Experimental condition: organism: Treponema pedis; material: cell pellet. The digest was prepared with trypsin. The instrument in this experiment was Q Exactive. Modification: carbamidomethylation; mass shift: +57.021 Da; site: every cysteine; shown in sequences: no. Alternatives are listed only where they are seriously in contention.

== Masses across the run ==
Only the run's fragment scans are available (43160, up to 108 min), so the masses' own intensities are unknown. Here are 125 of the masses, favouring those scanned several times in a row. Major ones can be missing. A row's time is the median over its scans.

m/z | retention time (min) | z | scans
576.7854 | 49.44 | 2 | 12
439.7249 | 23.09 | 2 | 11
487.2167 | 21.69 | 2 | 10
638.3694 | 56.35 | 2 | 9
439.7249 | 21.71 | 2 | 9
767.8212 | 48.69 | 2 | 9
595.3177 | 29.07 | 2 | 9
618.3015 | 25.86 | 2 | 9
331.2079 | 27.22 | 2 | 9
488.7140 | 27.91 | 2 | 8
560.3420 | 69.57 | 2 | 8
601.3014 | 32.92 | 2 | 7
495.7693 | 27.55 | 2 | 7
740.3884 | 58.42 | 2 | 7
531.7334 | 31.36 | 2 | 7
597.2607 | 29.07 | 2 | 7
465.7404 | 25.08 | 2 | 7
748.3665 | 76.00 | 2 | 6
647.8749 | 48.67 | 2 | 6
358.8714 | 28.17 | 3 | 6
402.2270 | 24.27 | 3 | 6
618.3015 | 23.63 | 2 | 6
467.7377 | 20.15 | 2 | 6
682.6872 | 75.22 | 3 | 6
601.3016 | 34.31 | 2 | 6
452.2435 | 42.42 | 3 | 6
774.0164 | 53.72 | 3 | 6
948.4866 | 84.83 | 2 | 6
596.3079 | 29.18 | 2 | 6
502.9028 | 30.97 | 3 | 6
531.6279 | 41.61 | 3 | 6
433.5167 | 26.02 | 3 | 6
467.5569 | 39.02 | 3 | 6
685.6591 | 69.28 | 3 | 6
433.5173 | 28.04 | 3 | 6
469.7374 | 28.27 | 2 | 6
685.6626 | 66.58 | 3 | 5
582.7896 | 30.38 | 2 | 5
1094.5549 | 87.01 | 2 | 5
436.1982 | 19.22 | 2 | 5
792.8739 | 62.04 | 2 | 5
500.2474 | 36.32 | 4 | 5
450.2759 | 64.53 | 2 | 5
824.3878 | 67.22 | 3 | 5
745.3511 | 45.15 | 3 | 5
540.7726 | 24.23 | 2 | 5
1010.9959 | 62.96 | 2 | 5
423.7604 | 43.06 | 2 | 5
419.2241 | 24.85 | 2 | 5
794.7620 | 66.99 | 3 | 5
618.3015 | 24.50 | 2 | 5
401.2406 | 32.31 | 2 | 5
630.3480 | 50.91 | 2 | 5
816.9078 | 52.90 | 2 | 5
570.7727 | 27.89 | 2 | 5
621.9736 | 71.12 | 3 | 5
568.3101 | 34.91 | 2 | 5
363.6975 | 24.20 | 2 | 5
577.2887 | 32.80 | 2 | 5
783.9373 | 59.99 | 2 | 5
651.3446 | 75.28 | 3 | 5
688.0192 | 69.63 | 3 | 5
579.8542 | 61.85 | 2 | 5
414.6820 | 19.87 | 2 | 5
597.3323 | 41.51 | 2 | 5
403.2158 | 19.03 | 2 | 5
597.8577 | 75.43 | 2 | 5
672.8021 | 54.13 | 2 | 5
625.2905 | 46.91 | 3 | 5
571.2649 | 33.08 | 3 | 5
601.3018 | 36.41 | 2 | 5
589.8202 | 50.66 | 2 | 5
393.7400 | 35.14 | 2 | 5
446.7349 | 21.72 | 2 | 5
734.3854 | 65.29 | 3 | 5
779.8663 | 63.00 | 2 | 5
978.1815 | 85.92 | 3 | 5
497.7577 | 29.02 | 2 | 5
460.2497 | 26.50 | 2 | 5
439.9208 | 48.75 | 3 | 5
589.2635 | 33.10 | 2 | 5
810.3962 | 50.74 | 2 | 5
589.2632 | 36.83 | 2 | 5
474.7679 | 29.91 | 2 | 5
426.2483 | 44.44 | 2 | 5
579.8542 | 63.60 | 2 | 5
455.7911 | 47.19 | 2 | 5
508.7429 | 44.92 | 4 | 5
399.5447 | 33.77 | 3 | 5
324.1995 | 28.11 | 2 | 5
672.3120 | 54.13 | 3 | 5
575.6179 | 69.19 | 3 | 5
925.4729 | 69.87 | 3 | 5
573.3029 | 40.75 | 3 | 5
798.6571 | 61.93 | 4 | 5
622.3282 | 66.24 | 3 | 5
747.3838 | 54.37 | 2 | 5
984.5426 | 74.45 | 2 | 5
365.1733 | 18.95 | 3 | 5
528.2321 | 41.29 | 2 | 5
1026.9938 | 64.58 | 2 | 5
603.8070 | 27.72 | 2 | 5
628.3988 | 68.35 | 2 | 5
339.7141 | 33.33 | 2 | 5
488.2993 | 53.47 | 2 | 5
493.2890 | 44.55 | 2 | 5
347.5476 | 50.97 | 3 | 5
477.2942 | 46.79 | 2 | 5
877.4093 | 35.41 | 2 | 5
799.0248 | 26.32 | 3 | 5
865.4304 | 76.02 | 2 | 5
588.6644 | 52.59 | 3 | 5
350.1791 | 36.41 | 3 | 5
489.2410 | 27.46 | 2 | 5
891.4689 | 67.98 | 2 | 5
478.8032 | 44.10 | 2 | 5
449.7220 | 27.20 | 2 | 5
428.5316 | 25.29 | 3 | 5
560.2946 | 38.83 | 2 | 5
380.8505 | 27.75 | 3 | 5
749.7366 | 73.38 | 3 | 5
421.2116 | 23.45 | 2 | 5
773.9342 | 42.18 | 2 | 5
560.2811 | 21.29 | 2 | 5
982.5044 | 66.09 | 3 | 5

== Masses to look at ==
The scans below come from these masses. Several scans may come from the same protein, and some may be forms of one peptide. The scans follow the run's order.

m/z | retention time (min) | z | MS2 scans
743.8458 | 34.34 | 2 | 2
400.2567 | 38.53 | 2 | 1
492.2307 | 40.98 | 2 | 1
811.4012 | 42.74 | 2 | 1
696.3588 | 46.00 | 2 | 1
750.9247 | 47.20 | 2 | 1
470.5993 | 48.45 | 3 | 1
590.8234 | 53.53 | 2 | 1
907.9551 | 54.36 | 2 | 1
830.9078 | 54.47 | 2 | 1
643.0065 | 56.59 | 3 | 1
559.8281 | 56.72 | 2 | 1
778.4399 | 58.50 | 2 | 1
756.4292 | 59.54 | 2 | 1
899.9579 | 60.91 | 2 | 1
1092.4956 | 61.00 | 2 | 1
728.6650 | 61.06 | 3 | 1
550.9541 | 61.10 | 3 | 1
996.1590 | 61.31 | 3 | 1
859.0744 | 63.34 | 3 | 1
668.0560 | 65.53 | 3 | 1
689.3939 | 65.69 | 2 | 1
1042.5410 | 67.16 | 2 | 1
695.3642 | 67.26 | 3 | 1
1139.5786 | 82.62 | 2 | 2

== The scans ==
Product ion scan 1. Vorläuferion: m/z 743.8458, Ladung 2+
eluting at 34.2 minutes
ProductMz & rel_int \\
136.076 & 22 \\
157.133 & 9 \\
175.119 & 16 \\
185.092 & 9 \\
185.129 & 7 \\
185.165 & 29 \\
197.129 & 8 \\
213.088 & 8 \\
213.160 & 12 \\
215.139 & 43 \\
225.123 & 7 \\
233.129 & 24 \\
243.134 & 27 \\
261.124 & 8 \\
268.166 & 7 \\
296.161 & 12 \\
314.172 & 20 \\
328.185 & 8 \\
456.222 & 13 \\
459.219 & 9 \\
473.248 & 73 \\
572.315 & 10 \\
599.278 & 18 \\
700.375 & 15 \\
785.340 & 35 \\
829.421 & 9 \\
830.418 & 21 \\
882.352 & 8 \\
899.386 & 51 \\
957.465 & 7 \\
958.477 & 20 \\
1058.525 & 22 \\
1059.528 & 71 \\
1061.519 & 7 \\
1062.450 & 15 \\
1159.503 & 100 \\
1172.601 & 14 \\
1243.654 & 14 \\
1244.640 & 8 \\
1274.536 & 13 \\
Call: VLDPYNGESSSYR
Reliability: 99%
Source protein: Dentilisin component prcA like protein (prcA, S5ZVT0, Treponema pedis)
Fragment ions: 175.12 -> y1, 599.28 -> y5, 785.34 -> y7, 899.39 -> y8, 1062.45 -> y9, 1159.50 -> y10, 1274.54 -> y11, 213.16 -> b2, 328.19 -> b3, 882.35 -> y8-NH3, 185.17 -> a2, 136.08 -> imm(Y)

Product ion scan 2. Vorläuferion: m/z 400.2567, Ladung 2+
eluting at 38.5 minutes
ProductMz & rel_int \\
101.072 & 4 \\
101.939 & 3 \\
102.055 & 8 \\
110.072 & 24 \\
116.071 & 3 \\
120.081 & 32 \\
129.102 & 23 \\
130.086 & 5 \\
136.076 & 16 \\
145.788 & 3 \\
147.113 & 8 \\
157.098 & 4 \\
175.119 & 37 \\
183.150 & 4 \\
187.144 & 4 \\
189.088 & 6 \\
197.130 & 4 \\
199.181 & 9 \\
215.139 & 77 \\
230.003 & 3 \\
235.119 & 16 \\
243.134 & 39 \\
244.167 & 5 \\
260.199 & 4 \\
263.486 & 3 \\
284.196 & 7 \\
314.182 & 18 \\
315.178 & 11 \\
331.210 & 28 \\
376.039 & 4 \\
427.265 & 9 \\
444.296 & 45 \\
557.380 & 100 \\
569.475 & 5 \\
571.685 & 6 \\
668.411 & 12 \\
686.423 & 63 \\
Call: IEIIGVR
Reliability: 90%
Source protein: Polysaccharide biosynthesis protein (FUT82_03130, A0A0B7GR84, Treponema phagedenis)
Fragment ions: 175.12 -> y1, 331.21 -> y3, 444.30 -> y4, 557.38 -> y5, 686.42 -> y6, 243.13 -> b2, 314.18 -> y3-NH3, 427.27 -> y4-NH3, 668.41 -> y6-H2O, 215.14 -> a2, 129.10 -> int. GV-CO, 157.10 -> int. GV, 284.20 -> int. IIG, 102.06 -> imm(E)

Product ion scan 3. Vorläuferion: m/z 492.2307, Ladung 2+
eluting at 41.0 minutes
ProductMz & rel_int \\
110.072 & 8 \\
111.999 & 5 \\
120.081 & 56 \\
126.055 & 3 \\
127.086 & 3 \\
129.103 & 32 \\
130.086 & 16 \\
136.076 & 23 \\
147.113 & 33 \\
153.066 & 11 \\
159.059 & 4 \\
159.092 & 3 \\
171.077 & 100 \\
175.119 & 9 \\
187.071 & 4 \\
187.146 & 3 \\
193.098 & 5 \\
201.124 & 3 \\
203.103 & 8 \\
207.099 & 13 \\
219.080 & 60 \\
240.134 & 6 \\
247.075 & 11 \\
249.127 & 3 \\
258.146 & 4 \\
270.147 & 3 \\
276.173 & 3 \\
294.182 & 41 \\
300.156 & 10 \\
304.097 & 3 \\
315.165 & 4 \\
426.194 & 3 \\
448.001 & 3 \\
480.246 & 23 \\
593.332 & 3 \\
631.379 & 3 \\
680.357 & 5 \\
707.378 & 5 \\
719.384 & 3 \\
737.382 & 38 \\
Call: DMGSIGEFK
Reliability: 99%
Source protein: Dentilisin component prcA like protein (prcA, S5ZVT0, Treponema pedis)
Fragment ions: 147.11 -> y1, 294.18 -> y2, 480.25 -> y4, 593.33 -> y5, 680.36 -> y6, 737.38 -> y7, 247.08 -> b2, 304.10 -> b3, 129.10 -> y1-H2O, 130.09 -> y1-NH3, 276.17 -> y2-H2O, 219.08 -> a2, 187.07 -> int. GE, 201.12 -> int. SI, 240.13 -> int. GSI-H2O, 258.15 -> int. GSI, 300.16 -> int. IGE, 315.17 -> int. GSIG, 120.08 -> imm(F)

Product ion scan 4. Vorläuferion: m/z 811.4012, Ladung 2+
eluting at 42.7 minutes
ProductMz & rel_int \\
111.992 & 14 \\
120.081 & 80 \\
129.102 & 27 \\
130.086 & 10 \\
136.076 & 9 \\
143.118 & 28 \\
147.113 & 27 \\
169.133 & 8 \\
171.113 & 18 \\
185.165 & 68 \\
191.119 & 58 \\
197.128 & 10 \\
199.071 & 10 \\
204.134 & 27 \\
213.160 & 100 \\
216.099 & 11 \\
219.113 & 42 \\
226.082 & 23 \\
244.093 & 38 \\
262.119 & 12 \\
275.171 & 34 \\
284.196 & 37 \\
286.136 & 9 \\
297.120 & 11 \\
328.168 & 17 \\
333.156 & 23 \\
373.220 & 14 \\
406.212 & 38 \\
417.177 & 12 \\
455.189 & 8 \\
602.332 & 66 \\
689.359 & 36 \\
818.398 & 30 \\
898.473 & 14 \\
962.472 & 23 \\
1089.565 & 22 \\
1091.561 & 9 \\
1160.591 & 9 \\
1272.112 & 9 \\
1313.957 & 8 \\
Call: AFNEAGTIESPVMAGK
Reliability: 99%
Source protein: Dentilisin component prcA like protein (prcA, S5ZVT0, Treponema pedis)
Fragment ions: 147.11 -> y1, 204.13 -> y2, 275.17 -> y3, 406.21 -> y4, 602.33 -> y6, 689.36 -> y7, 818.40 -> y8, 1089.57 -> y11, 1160.59 -> y12, 219.11 -> b2, 333.16 -> b3, 129.10 -> y1-H2O, 130.09 -> y1-NH3, 191.12 -> a2, 169.13 -> int. PV-CO, 197.13 -> int. PV, 216.10 -> int. NE-CO, 226.08 -> int. NE-H2O, 244.09 -> int. NE, 262.12 -> int. FN, 328.17 -> int. PVM, 120.08 -> imm(F)

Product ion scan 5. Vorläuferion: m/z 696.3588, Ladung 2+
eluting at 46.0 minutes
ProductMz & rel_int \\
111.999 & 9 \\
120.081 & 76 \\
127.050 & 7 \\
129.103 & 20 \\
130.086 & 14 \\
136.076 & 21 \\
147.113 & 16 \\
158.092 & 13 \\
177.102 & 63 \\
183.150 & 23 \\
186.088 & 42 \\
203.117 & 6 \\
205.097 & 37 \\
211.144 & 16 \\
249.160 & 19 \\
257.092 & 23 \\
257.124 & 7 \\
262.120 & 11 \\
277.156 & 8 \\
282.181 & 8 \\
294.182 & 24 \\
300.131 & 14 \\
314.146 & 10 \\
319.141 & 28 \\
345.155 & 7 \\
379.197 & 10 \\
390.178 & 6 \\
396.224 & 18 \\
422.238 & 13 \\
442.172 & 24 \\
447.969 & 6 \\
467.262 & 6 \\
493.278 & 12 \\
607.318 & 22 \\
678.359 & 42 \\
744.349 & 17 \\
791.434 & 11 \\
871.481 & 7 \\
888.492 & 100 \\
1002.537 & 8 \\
Call: GFNANPLANAQFK
Reliability: 99%
Source protein: Dentilisin component prcA like protein (prcA, S5ZVT0, Treponema pedis)
Fragment ions: 147.11 -> y1, 294.18 -> y2, 422.24 -> y3, 493.28 -> y4, 607.32 -> y5, 678.36 -> y6, 791.43 -> y7, 396.22 -> y7++, 888.49 -> y8, 1002.54 -> y9, 205.10 -> b2, 319.14 -> b3, 390.18 -> b4, 129.10 -> y1-H2O, 130.09 -> y1-NH3, 277.16 -> y2-NH3, 177.10 -> a2, 158.09 -> int. NA-CO, 183.15 -> int. PL-CO, 186.09 -> int. NA, 211.14 -> int. PL, 257.12 -> int. ANA, 262.12 -> int. FN, 282.18 -> int. PLA, 300.13 -> int. NAN, 314.15 -> int. NAQ, 467.26 -> int. PLANA, 120.08 -> imm(F)

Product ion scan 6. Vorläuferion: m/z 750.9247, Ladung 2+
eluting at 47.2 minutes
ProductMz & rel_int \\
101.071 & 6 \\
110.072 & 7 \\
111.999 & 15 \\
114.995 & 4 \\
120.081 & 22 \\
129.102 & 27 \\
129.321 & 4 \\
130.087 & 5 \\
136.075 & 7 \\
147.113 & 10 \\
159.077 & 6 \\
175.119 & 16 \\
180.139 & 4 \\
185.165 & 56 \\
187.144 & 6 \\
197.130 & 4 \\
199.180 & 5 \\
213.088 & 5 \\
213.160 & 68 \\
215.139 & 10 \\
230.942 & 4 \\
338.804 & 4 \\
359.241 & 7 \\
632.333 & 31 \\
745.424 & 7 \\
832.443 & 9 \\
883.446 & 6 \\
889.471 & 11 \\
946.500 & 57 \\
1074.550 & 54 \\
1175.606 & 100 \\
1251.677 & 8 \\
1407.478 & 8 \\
Call: VLITGAGGSIGSELAR
Reliability: 99%
Source protein: Polysaccharide biosynthesis protein (FUT82_03130, A0A0B7GR84, Treponema phagedenis)
Fragment ions: 175.12 -> y1, 359.24 -> y3, 632.33 -> y6, 745.42 -> y7, 832.44 -> y8, 889.47 -> y9, 946.50 -> y10, 1074.55 -> y12, 1175.61 -> y13, 213.16 -> b2, 185.17 -> a2, 159.08 -> int. TG, 187.14 -> int. IT-CO, 197.13 -> int. IT-H2O, 215.14 -> int. IT

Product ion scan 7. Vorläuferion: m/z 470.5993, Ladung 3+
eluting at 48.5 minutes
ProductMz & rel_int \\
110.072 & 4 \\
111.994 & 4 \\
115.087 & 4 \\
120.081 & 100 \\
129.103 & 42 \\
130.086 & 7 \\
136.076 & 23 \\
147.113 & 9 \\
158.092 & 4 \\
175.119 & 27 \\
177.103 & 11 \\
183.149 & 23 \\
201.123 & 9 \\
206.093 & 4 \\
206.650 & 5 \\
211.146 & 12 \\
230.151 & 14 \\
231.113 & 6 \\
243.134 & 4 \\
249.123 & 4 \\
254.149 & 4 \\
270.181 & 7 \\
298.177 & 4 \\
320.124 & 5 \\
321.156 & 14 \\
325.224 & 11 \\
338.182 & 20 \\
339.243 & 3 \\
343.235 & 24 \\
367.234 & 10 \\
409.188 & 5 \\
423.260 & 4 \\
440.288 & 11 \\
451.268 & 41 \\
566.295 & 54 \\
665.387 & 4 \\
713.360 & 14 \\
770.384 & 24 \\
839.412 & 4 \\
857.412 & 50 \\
Call: TKIPISGFDLYR
Reliability: 99%
Source protein: Dentilisin component prcA like protein (prcA, S5ZVT0, Treponema pedis)
Fragment ions: 175.12 -> y1, 338.18 -> y2, 451.27 -> y3, 566.30 -> y4, 713.36 -> y5, 770.38 -> y6, 857.41 -> y7, 230.15 -> b2, 343.24 -> b3, 440.29 -> b4, 158.09 -> y1-NH3, 321.16 -> y2-NH3, 839.41 -> y7-H2O, 325.22 -> b3-H2O, 423.26 -> b4-NH3, 183.15 -> int. IP-CO, 201.12 -> int. IS, 211.15 -> int. IP, 298.18 -> int. PIS, 320.12 -> int. GFD, 339.24 -> int. KIP, 120.08 -> imm(F), 136.08 -> imm(Y)

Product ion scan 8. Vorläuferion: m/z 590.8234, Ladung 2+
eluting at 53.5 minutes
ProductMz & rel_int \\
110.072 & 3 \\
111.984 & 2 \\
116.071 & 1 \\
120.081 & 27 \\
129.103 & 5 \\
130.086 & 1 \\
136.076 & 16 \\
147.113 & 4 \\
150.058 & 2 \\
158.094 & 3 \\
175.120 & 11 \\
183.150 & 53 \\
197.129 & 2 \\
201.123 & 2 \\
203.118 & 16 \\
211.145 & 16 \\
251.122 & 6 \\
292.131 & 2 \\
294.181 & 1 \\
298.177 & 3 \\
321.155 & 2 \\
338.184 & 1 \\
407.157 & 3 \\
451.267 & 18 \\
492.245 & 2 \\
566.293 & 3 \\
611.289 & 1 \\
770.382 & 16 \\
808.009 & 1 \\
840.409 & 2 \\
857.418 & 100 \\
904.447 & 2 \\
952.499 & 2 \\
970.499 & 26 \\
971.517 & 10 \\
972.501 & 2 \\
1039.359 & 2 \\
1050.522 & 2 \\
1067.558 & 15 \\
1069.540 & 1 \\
Compared with scan 7, the neutral mass is about 229.14 Da lighter. The peaks in common include that scan's y1, y2, y3, y4, y6 and y7. Moved by the same mass: scan 7's b4 to 211.15 (b2 here).
Call: IPISGFDLYR
Reliability: 99%
Source protein: Dentilisin component prcA like protein (prcA, S5ZVT0, Treponema pedis)
Fragment ions: 175.12 -> y1, 338.18 -> y2, 451.27 -> y3, 566.29 -> y4, 770.38 -> y6, 857.42 -> y7, 970.50 -> y8, 1067.56 -> y9, 211.15 -> b2, 158.09 -> y1-NH3, 321.16 -> y2-NH3, 952.50 -> y8-H2O, 1050.52 -> y9-NH3, 183.15 -> a2, 201.12 -> int. IS, 292.13 -> int. SGF, 298.18 -> int. PIS, 407.16 -> int. SGFD, 120.08 -> imm(F), 136.08 -> imm(Y)

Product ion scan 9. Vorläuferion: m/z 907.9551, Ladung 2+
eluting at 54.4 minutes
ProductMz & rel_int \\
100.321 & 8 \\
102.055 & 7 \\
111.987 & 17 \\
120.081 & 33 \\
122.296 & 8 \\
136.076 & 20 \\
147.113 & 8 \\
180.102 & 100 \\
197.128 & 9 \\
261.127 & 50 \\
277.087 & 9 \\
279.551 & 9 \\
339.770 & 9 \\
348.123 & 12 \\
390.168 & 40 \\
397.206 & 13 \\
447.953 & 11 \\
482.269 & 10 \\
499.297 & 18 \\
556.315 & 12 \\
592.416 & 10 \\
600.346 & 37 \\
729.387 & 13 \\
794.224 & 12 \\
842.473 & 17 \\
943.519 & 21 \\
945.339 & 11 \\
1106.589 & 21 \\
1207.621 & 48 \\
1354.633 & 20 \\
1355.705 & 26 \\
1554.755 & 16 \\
Call: LM[Oxidation]EAFTYTLETPINR
Reliability: 99%
Source protein: Dentilisin component prcA like protein (prcA, S5ZVT0, Treponema pedis)
Fragment ions: 499.30 -> y4, 600.35 -> y5, 729.39 -> y6, 842.47 -> y7, 943.52 -> y8, 1106.59 -> y9, 1207.62 -> y10, 261.13 -> b2, 390.17 -> b3, 482.27 -> y4-NH3, 197.13 -> b2-CH4SO, 397.21 -> b4-CH4SO, 277.09 -> int. M[Oxidation]E, 348.12 -> int. M[Oxidation]EA, 102.06 -> imm(E), 120.08 -> imm(F), 136.08 -> imm(Y)

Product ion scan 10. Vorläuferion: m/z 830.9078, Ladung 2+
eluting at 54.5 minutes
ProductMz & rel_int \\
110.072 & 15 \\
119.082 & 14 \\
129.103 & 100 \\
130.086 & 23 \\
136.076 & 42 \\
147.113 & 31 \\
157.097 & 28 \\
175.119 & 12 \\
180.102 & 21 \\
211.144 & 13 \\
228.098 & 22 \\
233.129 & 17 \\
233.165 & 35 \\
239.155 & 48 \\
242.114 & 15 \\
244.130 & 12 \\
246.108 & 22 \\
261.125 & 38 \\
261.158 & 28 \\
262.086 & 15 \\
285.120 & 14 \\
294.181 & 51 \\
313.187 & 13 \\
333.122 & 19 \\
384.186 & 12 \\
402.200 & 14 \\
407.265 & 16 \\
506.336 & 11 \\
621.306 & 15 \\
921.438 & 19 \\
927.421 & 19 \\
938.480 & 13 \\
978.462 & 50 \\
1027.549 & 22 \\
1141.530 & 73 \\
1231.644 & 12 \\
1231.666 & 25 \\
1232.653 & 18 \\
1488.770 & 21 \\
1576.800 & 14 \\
Call: IPYFNVAASGAMEYK
Reliability: 60%
Source protein: Dentilisin component prcA like protein (prcA, S5ZVT0, Treponema pedis), if the peptide is right
Fragment ions: 147.11 -> y1, 927.42 -> y9, 211.14 -> b2, 129.10 -> y1-H2O, 130.09 -> y1-NH3, 136.08 -> imm(Y)

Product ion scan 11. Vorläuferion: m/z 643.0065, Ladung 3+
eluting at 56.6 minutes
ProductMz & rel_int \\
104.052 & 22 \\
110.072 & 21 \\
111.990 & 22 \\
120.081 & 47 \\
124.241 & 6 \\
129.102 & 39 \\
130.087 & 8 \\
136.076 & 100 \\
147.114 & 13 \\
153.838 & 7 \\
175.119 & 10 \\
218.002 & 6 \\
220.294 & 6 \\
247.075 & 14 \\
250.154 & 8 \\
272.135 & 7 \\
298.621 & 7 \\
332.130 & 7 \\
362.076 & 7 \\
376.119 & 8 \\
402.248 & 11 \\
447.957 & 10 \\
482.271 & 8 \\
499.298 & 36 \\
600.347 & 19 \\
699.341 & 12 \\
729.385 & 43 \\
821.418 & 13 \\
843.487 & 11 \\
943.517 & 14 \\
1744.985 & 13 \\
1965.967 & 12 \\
Against scan 9, this peptide measures about 112.10 Da heavier. The peaks in common include that scan's y4, y5, y6 and y8.
Call: KLMEAFTYTLETPINR
Reliability: 90%
Source protein: Dentilisin component prcA like protein (prcA, S5ZVT0, Treponema pedis)
Fragment ions: 175.12 -> y1, 402.25 -> y3, 499.30 -> y4, 250.15 -> y4++, 600.35 -> y5, 729.39 -> y6, 943.52 -> y8, 821.42 -> b7, 272.14 -> y2-NH3, 482.27 -> y4-NH3, 332.13 -> int. MEA, 104.05 -> imm(M), 120.08 -> imm(F), 136.08 -> imm(Y)

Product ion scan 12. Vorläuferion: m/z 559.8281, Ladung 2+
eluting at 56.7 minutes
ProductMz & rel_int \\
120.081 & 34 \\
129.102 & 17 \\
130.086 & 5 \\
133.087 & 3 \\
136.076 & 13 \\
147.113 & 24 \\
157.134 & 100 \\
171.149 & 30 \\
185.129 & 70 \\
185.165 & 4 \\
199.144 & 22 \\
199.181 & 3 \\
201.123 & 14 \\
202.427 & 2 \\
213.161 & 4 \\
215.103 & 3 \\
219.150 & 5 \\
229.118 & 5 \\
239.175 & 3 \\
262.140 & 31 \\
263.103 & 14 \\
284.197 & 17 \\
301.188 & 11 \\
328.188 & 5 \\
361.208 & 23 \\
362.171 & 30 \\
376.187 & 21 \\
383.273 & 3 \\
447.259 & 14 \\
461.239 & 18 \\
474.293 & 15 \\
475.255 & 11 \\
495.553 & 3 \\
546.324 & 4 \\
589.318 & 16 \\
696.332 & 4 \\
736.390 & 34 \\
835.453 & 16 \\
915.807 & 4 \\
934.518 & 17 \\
Call: AIVVFDIVDK
Reliability: 99%
Source protein: Dentilisin component prcA like protein (prcA, S5ZVT0, Treponema pedis)
Fragment ions: 147.11 -> y1, 262.14 -> y2, 361.21 -> y3, 474.29 -> y4, 589.32 -> y5, 736.39 -> y6, 835.45 -> y7, 934.52 -> y8, 185.13 -> b2, 284.20 -> b3, 129.10 -> y1-H2O, 130.09 -> y1-NH3, 157.13 -> a2, 171.15 -> int. VV-CO, 185.17 -> int. IV-CO, 199.14 -> int. VV, 201.12 -> int. DI-CO, 213.16 -> int. IV, 215.10 -> int. VD, 229.12 -> int. DI, 263.10 -> int. FD, 328.19 -> int. DIV, 362.17 -> int. VFD, 376.19 -> int. FDI, 461.24 -> int. VVFD, 475.26 -> int. VFDI, 120.08 -> imm(F)

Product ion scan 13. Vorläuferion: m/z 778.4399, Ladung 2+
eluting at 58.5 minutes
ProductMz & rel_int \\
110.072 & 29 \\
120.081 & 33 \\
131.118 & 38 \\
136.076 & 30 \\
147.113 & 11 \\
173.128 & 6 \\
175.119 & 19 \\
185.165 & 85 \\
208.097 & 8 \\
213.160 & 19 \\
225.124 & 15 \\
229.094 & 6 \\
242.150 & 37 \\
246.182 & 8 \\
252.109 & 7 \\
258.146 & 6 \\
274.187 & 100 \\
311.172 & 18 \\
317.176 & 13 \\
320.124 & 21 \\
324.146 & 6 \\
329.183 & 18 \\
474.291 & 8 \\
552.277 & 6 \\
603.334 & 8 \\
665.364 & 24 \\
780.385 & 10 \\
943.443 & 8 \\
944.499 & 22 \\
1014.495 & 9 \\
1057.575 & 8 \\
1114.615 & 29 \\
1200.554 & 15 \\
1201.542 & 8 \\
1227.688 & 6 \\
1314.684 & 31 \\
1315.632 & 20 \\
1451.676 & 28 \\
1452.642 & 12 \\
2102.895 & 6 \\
Call: LQSLGINNLEDIVK
Reliability: 99%
Source protein: Dentilisin component prcA like protein (prcA, S5ZVT0, Treponema pedis)
Fragment ions: 147.11 -> y1, 246.18 -> y2, 474.29 -> y4, 603.33 -> y5, 944.50 -> y8, 1057.58 -> y9, 1114.62 -> y10, 1227.69 -> y11, 242.15 -> b2, 329.18 -> b3, 225.12 -> b2-NH3, 311.17 -> b3-H2O, 258.15 -> int. SLG

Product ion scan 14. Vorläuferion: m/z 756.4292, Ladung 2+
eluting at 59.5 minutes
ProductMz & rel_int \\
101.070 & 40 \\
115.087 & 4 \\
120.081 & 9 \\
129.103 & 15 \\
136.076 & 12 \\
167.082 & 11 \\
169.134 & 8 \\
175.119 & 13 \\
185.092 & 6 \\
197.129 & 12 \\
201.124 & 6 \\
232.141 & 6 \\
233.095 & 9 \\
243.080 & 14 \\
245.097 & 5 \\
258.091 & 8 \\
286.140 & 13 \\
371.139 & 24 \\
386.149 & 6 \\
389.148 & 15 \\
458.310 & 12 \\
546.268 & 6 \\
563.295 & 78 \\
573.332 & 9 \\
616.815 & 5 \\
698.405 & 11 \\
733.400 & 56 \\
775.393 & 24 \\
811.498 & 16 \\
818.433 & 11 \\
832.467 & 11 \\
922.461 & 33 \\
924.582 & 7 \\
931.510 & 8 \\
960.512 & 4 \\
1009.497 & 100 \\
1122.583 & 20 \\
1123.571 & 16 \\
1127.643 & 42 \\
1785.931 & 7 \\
Call: IDGVPVLGSISEAVR
Reliability: 85%
Source protein: a variant or close relative of Polysaccharide biosynthesis protein (FUT82_03130, A0A0B7GR84, Treponema phagedenis)
Fragment ions: 175.12 -> y1, 818.43 -> y8, 1127.64 -> y11, 286.14 -> b3, 201.12 -> a2
Probable second peptide in the scan: EMQISFSDDILGR/2 at m/z 755.87, with 232.14 -> y2, 389.15 -> b3, 458.31 -> y4, 573.33 -> y5, 775.39 -> y7, 922.46 -> y8, 1009.50 -> y9, 1122.58 -> y10

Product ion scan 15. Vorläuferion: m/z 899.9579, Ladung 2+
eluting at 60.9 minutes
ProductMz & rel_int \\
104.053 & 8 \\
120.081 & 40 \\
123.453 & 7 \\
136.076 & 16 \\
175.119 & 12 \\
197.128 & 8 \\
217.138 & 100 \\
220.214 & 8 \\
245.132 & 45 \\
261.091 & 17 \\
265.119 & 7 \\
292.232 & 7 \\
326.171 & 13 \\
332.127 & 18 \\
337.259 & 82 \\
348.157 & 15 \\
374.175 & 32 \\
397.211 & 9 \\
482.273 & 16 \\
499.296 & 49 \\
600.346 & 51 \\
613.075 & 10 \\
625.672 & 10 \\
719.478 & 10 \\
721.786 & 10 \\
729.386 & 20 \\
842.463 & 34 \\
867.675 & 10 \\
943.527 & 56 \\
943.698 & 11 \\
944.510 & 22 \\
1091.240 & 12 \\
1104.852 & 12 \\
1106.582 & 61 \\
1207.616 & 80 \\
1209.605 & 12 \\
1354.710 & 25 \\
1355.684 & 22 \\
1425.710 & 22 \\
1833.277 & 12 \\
Compared with scan 9, the neutral mass is about 15.99 Da lighter. Shared peaks include that scan's y4, y5, y6, y7, y8, y9 and y10. Shifted by that mass: that scan's b2 to 245.13, b3 to 374.18.
Call: LMEAFTYTLETPINR
Reliability: 99%
Source protein: Dentilisin component prcA like protein (prcA, S5ZVT0, Treponema pedis)
Fragment ions: 175.12 -> y1, 499.30 -> y4, 600.35 -> y5, 729.39 -> y6, 842.46 -> y7, 943.53 -> y8, 1106.58 -> y9, 1207.62 -> y10, 1354.71 -> y11, 1425.71 -> y12, 245.13 -> b2, 374.18 -> b3, 482.27 -> y4-NH3, 217.14 -> a2, 261.09 -> int. ME, 265.12 -> int. TY, 332.13 -> int. MEA, 348.16 -> int. EAF, 104.05 -> imm(M), 120.08 -> imm(F), 136.08 -> imm(Y)

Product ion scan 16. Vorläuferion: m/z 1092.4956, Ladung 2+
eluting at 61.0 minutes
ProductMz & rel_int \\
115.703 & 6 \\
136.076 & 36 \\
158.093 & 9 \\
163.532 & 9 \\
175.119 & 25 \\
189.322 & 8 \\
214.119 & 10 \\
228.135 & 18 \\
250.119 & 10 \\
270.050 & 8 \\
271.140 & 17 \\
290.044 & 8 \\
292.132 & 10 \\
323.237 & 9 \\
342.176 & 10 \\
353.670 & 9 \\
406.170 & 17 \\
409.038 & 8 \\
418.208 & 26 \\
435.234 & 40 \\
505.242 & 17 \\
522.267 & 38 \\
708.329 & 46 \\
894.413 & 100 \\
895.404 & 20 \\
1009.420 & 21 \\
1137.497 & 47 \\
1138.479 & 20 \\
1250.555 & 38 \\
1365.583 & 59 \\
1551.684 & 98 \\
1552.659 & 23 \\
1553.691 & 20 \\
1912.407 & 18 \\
Call: AGVNYQWDIQDWGESPYR
Reliability: 99%
Source protein: Dentilisin component prcA like protein (prcA, S5ZVT0, Treponema pedis)
Fragment ions: 175.12 -> y1, 435.23 -> y3, 522.27 -> y4, 708.33 -> y6, 894.41 -> y7, 1009.42 -> y8, 1137.50 -> y9, 1250.56 -> y10, 1365.58 -> y11, 1551.68 -> y12, 228.14 -> b3, 342.18 -> b4, 505.24 -> b5, 158.09 -> y1-NH3, 418.21 -> y3-NH3, 214.12 -> int. VN, 271.14 -> int. GVN, 406.17 -> int. NYQ, 136.08 -> imm(Y)

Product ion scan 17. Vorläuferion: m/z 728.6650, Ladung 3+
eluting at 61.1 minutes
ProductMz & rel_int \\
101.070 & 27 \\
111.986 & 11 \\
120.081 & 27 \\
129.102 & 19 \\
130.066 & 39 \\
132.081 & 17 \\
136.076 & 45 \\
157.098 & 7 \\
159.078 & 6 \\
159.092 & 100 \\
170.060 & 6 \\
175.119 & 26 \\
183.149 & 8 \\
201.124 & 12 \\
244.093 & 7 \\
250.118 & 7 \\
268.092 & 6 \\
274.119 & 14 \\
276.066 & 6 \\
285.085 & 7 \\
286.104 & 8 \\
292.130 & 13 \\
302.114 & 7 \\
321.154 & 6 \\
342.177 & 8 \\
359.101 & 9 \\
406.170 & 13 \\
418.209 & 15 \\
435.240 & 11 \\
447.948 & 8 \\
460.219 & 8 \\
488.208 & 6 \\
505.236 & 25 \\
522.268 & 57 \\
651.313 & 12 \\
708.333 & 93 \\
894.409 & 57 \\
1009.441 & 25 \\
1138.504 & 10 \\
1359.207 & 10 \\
Same neutral mass as scan 16, in a different charge state and at about the same time. Recurring here: scan 16's b4, b5, y1, y3, y4, y6, y7 and y8.
Call: AGVNYQWDIQDWGESPYR
Reliability: 99%
Source protein: Dentilisin component prcA like protein (prcA, S5ZVT0, Treponema pedis)
Fragment ions: 175.12 -> y1, 435.24 -> y3, 522.27 -> y4, 651.31 -> y5, 708.33 -> y6, 894.41 -> y7, 1009.44 -> y8, 342.18 -> b4, 505.24 -> b5, 321.15 -> y2-NH3, 418.21 -> y3-NH3, 488.21 -> b5-NH3, 101.07 -> a2, 129.10 -> int. GV-CO, 157.10 -> int. GV, 244.09 -> int. QD, 274.12 -> int. WD-CO, 292.13 -> int. YQ, 302.11 -> int. WD, 406.17 -> int. NYQ, 136.08 -> imm(Y), 159.09 -> imm(W)

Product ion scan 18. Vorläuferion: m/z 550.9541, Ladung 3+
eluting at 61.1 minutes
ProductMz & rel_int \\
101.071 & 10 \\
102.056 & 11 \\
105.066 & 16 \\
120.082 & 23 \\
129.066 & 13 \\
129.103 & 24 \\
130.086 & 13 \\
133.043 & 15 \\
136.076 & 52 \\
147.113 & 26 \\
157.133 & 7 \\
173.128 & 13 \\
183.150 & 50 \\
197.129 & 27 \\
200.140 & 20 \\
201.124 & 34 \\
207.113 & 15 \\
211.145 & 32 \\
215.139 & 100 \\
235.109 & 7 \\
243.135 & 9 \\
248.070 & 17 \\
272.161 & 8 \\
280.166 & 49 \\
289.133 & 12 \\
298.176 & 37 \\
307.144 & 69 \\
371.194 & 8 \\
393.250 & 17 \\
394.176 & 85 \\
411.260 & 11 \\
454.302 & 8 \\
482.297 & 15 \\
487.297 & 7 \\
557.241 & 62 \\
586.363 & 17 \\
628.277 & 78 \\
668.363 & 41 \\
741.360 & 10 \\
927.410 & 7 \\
Call: EIPLSLAADIAYSCK
Reliability: 99%
Source protein: Dentilisin component prcA like protein (prcA, S5ZVT0, Treponema pedis)
Fragment ions: 147.11 -> y1, 307.14 -> y2, 394.18 -> y3, 557.24 -> y4, 628.28 -> y5, 741.36 -> y6, 243.14 -> b2, 129.10 -> y1-H2O, 130.09 -> y1-NH3, 289.13 -> y2-H2O, 102.06 -> a1, 215.14 -> a2, 173.13 -> int. LS-CO, 183.15 -> int. IP-CO, 201.12 -> int. LS, 207.11 -> int. AY-CO, 211.15 -> int. IP, 235.11 -> int. AY, 248.07 -> int. SC, 272.16 -> int. SLA, 280.17 -> int. PLS-H2O, 298.18 -> int. PLS, 371.19 -> int. LAAD, 411.26 -> int. IPLS, 482.30 -> int. PLSLA, 133.04 -> imm(C(cam)), 136.08 -> imm(Y)

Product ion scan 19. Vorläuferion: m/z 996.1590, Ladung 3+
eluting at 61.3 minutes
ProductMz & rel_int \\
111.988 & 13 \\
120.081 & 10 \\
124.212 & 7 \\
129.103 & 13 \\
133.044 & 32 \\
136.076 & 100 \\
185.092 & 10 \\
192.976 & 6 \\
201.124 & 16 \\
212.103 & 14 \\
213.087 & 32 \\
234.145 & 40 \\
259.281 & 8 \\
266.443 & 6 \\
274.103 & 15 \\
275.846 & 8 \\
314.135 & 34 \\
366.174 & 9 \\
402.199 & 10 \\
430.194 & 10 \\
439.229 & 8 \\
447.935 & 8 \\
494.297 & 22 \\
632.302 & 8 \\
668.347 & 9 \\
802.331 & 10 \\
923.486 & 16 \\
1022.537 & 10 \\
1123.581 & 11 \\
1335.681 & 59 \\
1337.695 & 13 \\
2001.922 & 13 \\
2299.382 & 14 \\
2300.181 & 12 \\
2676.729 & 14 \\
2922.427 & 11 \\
Call: LSIGGSPGSSTGISGEYTPDTVSDNIFISK
Reliability: 60%
Source protein: Dentilisin component prcA like protein (prcA, S5ZVT0, Treponema pedis), if the peptide is right
Fragment ions: 234.15 -> y2, 494.30 -> y4, 923.49 -> y8, 1335.68 -> y12, 668.35 -> y12++, 201.12 -> b2, 129.10 -> y1-H2O, 185.09 -> int. SP, 213.09 -> int. PD, 274.10 -> int. SGE, 314.14 -> int. TPD, 430.19 -> int. SDNI, 120.08 -> imm(F), 136.08 -> imm(Y)

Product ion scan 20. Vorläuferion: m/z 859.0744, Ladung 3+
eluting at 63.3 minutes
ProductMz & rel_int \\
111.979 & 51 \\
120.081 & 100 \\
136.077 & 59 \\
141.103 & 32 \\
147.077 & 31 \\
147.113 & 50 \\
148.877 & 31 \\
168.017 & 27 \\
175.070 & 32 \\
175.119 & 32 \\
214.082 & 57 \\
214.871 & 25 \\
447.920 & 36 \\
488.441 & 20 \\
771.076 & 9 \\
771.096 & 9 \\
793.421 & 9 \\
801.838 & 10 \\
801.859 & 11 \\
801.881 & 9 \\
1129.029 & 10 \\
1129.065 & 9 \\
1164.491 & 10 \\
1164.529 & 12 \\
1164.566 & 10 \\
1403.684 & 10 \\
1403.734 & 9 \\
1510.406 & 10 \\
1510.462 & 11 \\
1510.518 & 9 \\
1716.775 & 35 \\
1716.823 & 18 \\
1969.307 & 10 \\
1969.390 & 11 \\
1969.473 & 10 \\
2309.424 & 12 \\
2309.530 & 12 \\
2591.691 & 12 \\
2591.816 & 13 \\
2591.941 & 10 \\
Call: unassigned

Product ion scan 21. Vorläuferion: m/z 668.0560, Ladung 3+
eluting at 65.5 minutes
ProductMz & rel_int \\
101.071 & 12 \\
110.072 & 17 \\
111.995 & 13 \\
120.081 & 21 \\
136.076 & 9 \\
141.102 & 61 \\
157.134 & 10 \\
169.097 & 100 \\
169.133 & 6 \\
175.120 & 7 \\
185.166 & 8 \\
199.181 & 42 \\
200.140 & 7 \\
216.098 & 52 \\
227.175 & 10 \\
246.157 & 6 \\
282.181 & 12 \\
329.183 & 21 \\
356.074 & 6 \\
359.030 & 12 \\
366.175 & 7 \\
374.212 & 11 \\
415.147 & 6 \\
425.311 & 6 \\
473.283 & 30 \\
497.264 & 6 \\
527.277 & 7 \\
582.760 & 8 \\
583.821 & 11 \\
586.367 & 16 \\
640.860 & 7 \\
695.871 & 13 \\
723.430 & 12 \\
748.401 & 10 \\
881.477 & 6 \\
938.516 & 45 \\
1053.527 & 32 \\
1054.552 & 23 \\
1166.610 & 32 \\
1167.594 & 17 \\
Call: LLPAISQIIDGSAHLVQAR
Reliability: 99%
Source protein: a variant or close relative of Polysaccharide biosynthesis protein (FUT82_03130, A0A0B7GR84, Treponema phagedenis)
Fragment ions: 175.12 -> y1, 246.16 -> y2, 374.21 -> y3, 473.28 -> y4, 586.37 -> y5, 938.52 -> y9, 1053.53 -> y10, 527.28 -> y10++, 1166.61 -> y11, 583.82 -> y11++, 227.18 -> b2, 723.43 -> b7, 695.87 -> y13-NH3++, 199.18 -> a2, 216.10 -> int. GSA, 282.18 -> int. LPA, 329.18 -> int. ISQ, 101.07 -> imm(Q), 110.07 -> imm(H)

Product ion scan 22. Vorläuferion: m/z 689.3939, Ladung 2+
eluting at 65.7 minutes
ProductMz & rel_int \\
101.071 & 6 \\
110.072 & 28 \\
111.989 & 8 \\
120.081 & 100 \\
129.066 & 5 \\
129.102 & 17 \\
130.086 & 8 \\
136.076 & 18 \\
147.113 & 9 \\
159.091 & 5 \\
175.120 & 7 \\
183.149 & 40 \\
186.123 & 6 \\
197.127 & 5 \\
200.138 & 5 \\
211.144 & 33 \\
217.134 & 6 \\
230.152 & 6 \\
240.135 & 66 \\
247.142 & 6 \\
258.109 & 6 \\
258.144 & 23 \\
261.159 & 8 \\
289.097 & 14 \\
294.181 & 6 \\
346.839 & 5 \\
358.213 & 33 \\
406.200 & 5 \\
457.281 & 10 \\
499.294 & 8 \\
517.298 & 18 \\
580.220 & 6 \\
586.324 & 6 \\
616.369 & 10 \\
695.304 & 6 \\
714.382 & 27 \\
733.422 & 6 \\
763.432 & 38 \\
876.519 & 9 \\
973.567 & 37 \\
Call: GSIFPLFVEQIK
Reliability: 99%
Source protein: a variant or close relative of Polysaccharide biosynthesis protein (FUT82_03130, A0A0B7GR84, Treponema phagedenis)
Fragment ions: 147.11 -> y1, 517.30 -> y4, 616.37 -> y5, 763.43 -> y6, 876.52 -> y7, 973.57 -> y8, 258.14 -> b3, 129.10 -> y1-H2O, 130.09 -> y1-NH3, 499.29 -> y4-H2O, 240.14 -> b3-H2O, 230.15 -> a3, 183.15 -> int. PL-CO, 211.14 -> int. PL, 247.14 -> int. FV, 258.11 -> int. EQ, 261.16 -> int. IF, 358.21 -> int. IFP, 457.28 -> int. PLFV, 586.32 -> int. PLFVE, 714.38 -> int. PLFVEQ, 101.07 -> imm(Q), 120.08 -> imm(F)

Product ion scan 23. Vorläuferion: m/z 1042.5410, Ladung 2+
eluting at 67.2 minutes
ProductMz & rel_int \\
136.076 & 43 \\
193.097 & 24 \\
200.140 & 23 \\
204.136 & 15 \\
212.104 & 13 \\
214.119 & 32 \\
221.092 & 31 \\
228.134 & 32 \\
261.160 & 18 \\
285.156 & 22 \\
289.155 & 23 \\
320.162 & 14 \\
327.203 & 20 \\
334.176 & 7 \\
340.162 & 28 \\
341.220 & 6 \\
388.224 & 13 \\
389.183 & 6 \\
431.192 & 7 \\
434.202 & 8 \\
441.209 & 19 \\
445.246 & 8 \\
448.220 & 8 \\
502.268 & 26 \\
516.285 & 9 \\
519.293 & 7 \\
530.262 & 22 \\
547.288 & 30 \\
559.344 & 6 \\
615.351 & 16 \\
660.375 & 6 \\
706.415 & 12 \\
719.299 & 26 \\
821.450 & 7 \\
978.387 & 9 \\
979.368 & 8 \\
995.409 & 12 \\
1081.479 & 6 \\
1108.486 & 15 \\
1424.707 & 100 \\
Call: GYVNLIPNQTYDFELLGK
Reliability: 99%
Source protein: Dentilisin component prcA like protein (prcA, S5ZVT0, Treponema pedis)
Fragment ions: 204.14 -> y2, 559.34 -> y5, 706.42 -> y6, 821.45 -> y7, 1424.71 -> y12, 221.09 -> b2, 320.16 -> b3, 434.20 -> b4, 547.29 -> b5, 660.38 -> b6, 530.26 -> b5-NH3, 193.10 -> a2, 519.29 -> a5, 200.14 -> int. NL-CO, 212.10 -> int. PN, 214.12 -> int. VN, 228.13 -> int. NL, 327.20 -> int. VNL, 340.16 -> int. PNQ, 341.22 -> int. NLI, 441.21 -> int. PNQT, 719.30 -> int. PNQTYD, 136.08 -> imm(Y)

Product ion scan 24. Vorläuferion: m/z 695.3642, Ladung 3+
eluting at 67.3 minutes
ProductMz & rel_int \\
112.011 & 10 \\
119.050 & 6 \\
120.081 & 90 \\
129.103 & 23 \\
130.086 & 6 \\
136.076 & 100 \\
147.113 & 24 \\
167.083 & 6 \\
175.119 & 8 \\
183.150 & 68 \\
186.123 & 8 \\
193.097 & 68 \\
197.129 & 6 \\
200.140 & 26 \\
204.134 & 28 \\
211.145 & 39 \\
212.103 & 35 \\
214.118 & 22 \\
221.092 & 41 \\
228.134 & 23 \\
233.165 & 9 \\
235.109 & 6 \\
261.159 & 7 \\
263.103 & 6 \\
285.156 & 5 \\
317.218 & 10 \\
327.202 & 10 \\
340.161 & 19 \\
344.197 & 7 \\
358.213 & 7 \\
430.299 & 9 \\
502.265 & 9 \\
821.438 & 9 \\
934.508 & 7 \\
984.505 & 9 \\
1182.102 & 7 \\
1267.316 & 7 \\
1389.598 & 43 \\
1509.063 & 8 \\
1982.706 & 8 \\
The same neutral mass as scan 23, at another charge and at about the same time. The peaks in common include scan 23's b2, y2 and y7.
Call: GYVNLIPNQTYDFELLGK
Reliability: 90%
Source protein: Dentilisin component prcA like protein (prcA, S5ZVT0, Treponema pedis)
Fragment ions: 147.11 -> y1, 204.13 -> y2, 317.22 -> y3, 430.30 -> y4, 821.44 -> y7, 984.51 -> y8, 221.09 -> b2, 129.10 -> y1-H2O, 130.09 -> y1-NH3, 186.12 -> y2-H2O, 193.10 -> a2, 183.15 -> int. IP-CO, 200.14 -> int. NL-CO, 211.15 -> int. IP, 212.10 -> int. PN, 214.12 -> int. VN, 228.13 -> int. NL, 235.11 -> int. DF-CO, 263.10 -> int. DF, 327.20 -> int. VNL, 340.16 -> int. PNQ, 120.08 -> imm(F), 136.08 -> imm(Y)

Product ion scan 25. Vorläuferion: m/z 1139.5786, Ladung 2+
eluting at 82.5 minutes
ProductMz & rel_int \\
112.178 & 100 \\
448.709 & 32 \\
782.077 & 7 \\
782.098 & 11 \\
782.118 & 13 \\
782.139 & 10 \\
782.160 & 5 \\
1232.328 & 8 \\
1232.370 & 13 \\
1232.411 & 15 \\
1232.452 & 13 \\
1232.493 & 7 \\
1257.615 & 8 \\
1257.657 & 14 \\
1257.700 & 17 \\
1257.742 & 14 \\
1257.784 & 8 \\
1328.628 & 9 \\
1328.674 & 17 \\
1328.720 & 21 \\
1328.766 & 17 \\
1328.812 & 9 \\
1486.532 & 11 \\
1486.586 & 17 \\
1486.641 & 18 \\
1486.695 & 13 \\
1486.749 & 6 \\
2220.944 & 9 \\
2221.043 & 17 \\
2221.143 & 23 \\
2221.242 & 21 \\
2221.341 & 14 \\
Call: not identified

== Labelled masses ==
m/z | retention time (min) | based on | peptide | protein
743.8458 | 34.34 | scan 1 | VLDPYNGESSSYR | prcA
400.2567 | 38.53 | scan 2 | IEIIGVR | Polysaccharide biosynthesis protein (A0A0B7GR84)
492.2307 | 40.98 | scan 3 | DMGSIGEFK | prcA
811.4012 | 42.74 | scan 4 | AFNEAGTIESPVMAGK | prcA
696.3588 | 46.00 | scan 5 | GFNANPLANAQFK | prcA
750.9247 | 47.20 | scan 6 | VLITGAGGSIGSELAR | Polysaccharide biosynthesis protein (A0A0B7GR84)
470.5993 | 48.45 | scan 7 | TKIPISGFDLYR | prcA
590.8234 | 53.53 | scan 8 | IPISGFDLYR | prcA
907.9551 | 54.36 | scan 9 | LM[Oxidation]EAFTYTLETPINR | prcA
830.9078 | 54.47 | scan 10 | IPYFNVAASGAMEYK (uncertain) | prcA, if the peptide is right
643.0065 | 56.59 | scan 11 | KLMEAFTYTLETPINR | prcA
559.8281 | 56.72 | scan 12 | AIVVFDIVDK | prcA
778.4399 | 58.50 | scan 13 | LQSLGINNLEDIVK | prcA
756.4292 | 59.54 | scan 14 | IDGVPVLGSISEAVR | a variant or close relative of Polysaccharide biosynthesis protein (A0A0B7GR84)
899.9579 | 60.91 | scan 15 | LMEAFTYTLETPINR | prcA
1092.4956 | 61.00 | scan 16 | AGVNYQWDIQDWGESPYR | prcA
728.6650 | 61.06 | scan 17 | AGVNYQWDIQDWGESPYR | prcA
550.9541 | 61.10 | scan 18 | EIPLSLAADIAYSCK | prcA
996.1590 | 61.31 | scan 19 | LSIGGSPGSSTGISGEYTPDTVSDNIFISK (uncertain) | prcA, if the peptide is right
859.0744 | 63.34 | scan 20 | unknown | -
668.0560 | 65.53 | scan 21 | LLPAISQIIDGSAHLVQAR | a variant or close relative of Polysaccharide biosynthesis protein (A0A0B7GR84)
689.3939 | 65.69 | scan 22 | GSIFPLFVEQIK | a variant or close relative of Polysaccharide biosynthesis protein (A0A0B7GR84)
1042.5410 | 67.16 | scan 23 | GYVNLIPNQTYDFELLGK | prcA
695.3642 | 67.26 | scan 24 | GYVNLIPNQTYDFELLGK | prcA
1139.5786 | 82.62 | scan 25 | unknown | -

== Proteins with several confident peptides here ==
- Scans 1, 3, 4, 5, 7, 8, 9, 11, 12, 13, 15, 16, 17, 18, 23 and 24: 13 peptides of Dentilisin component prcA like protein (prcA, S5ZVT0, Treponema pedis). These scans cover residues 68-85, 242-254, 292-314, 319-330, 332-340, 382-412, 414-428, 499-512 and 544-561 of its 603 residues. Scans 10 and 19 may belong here too.
- Scans 2, 6, 14, 21 and 22: 5 peptides of Polysaccharide biosynthesis protein (FUT82_03130, A0A0B7GR84, Treponema phagedenis) or of its close relatives.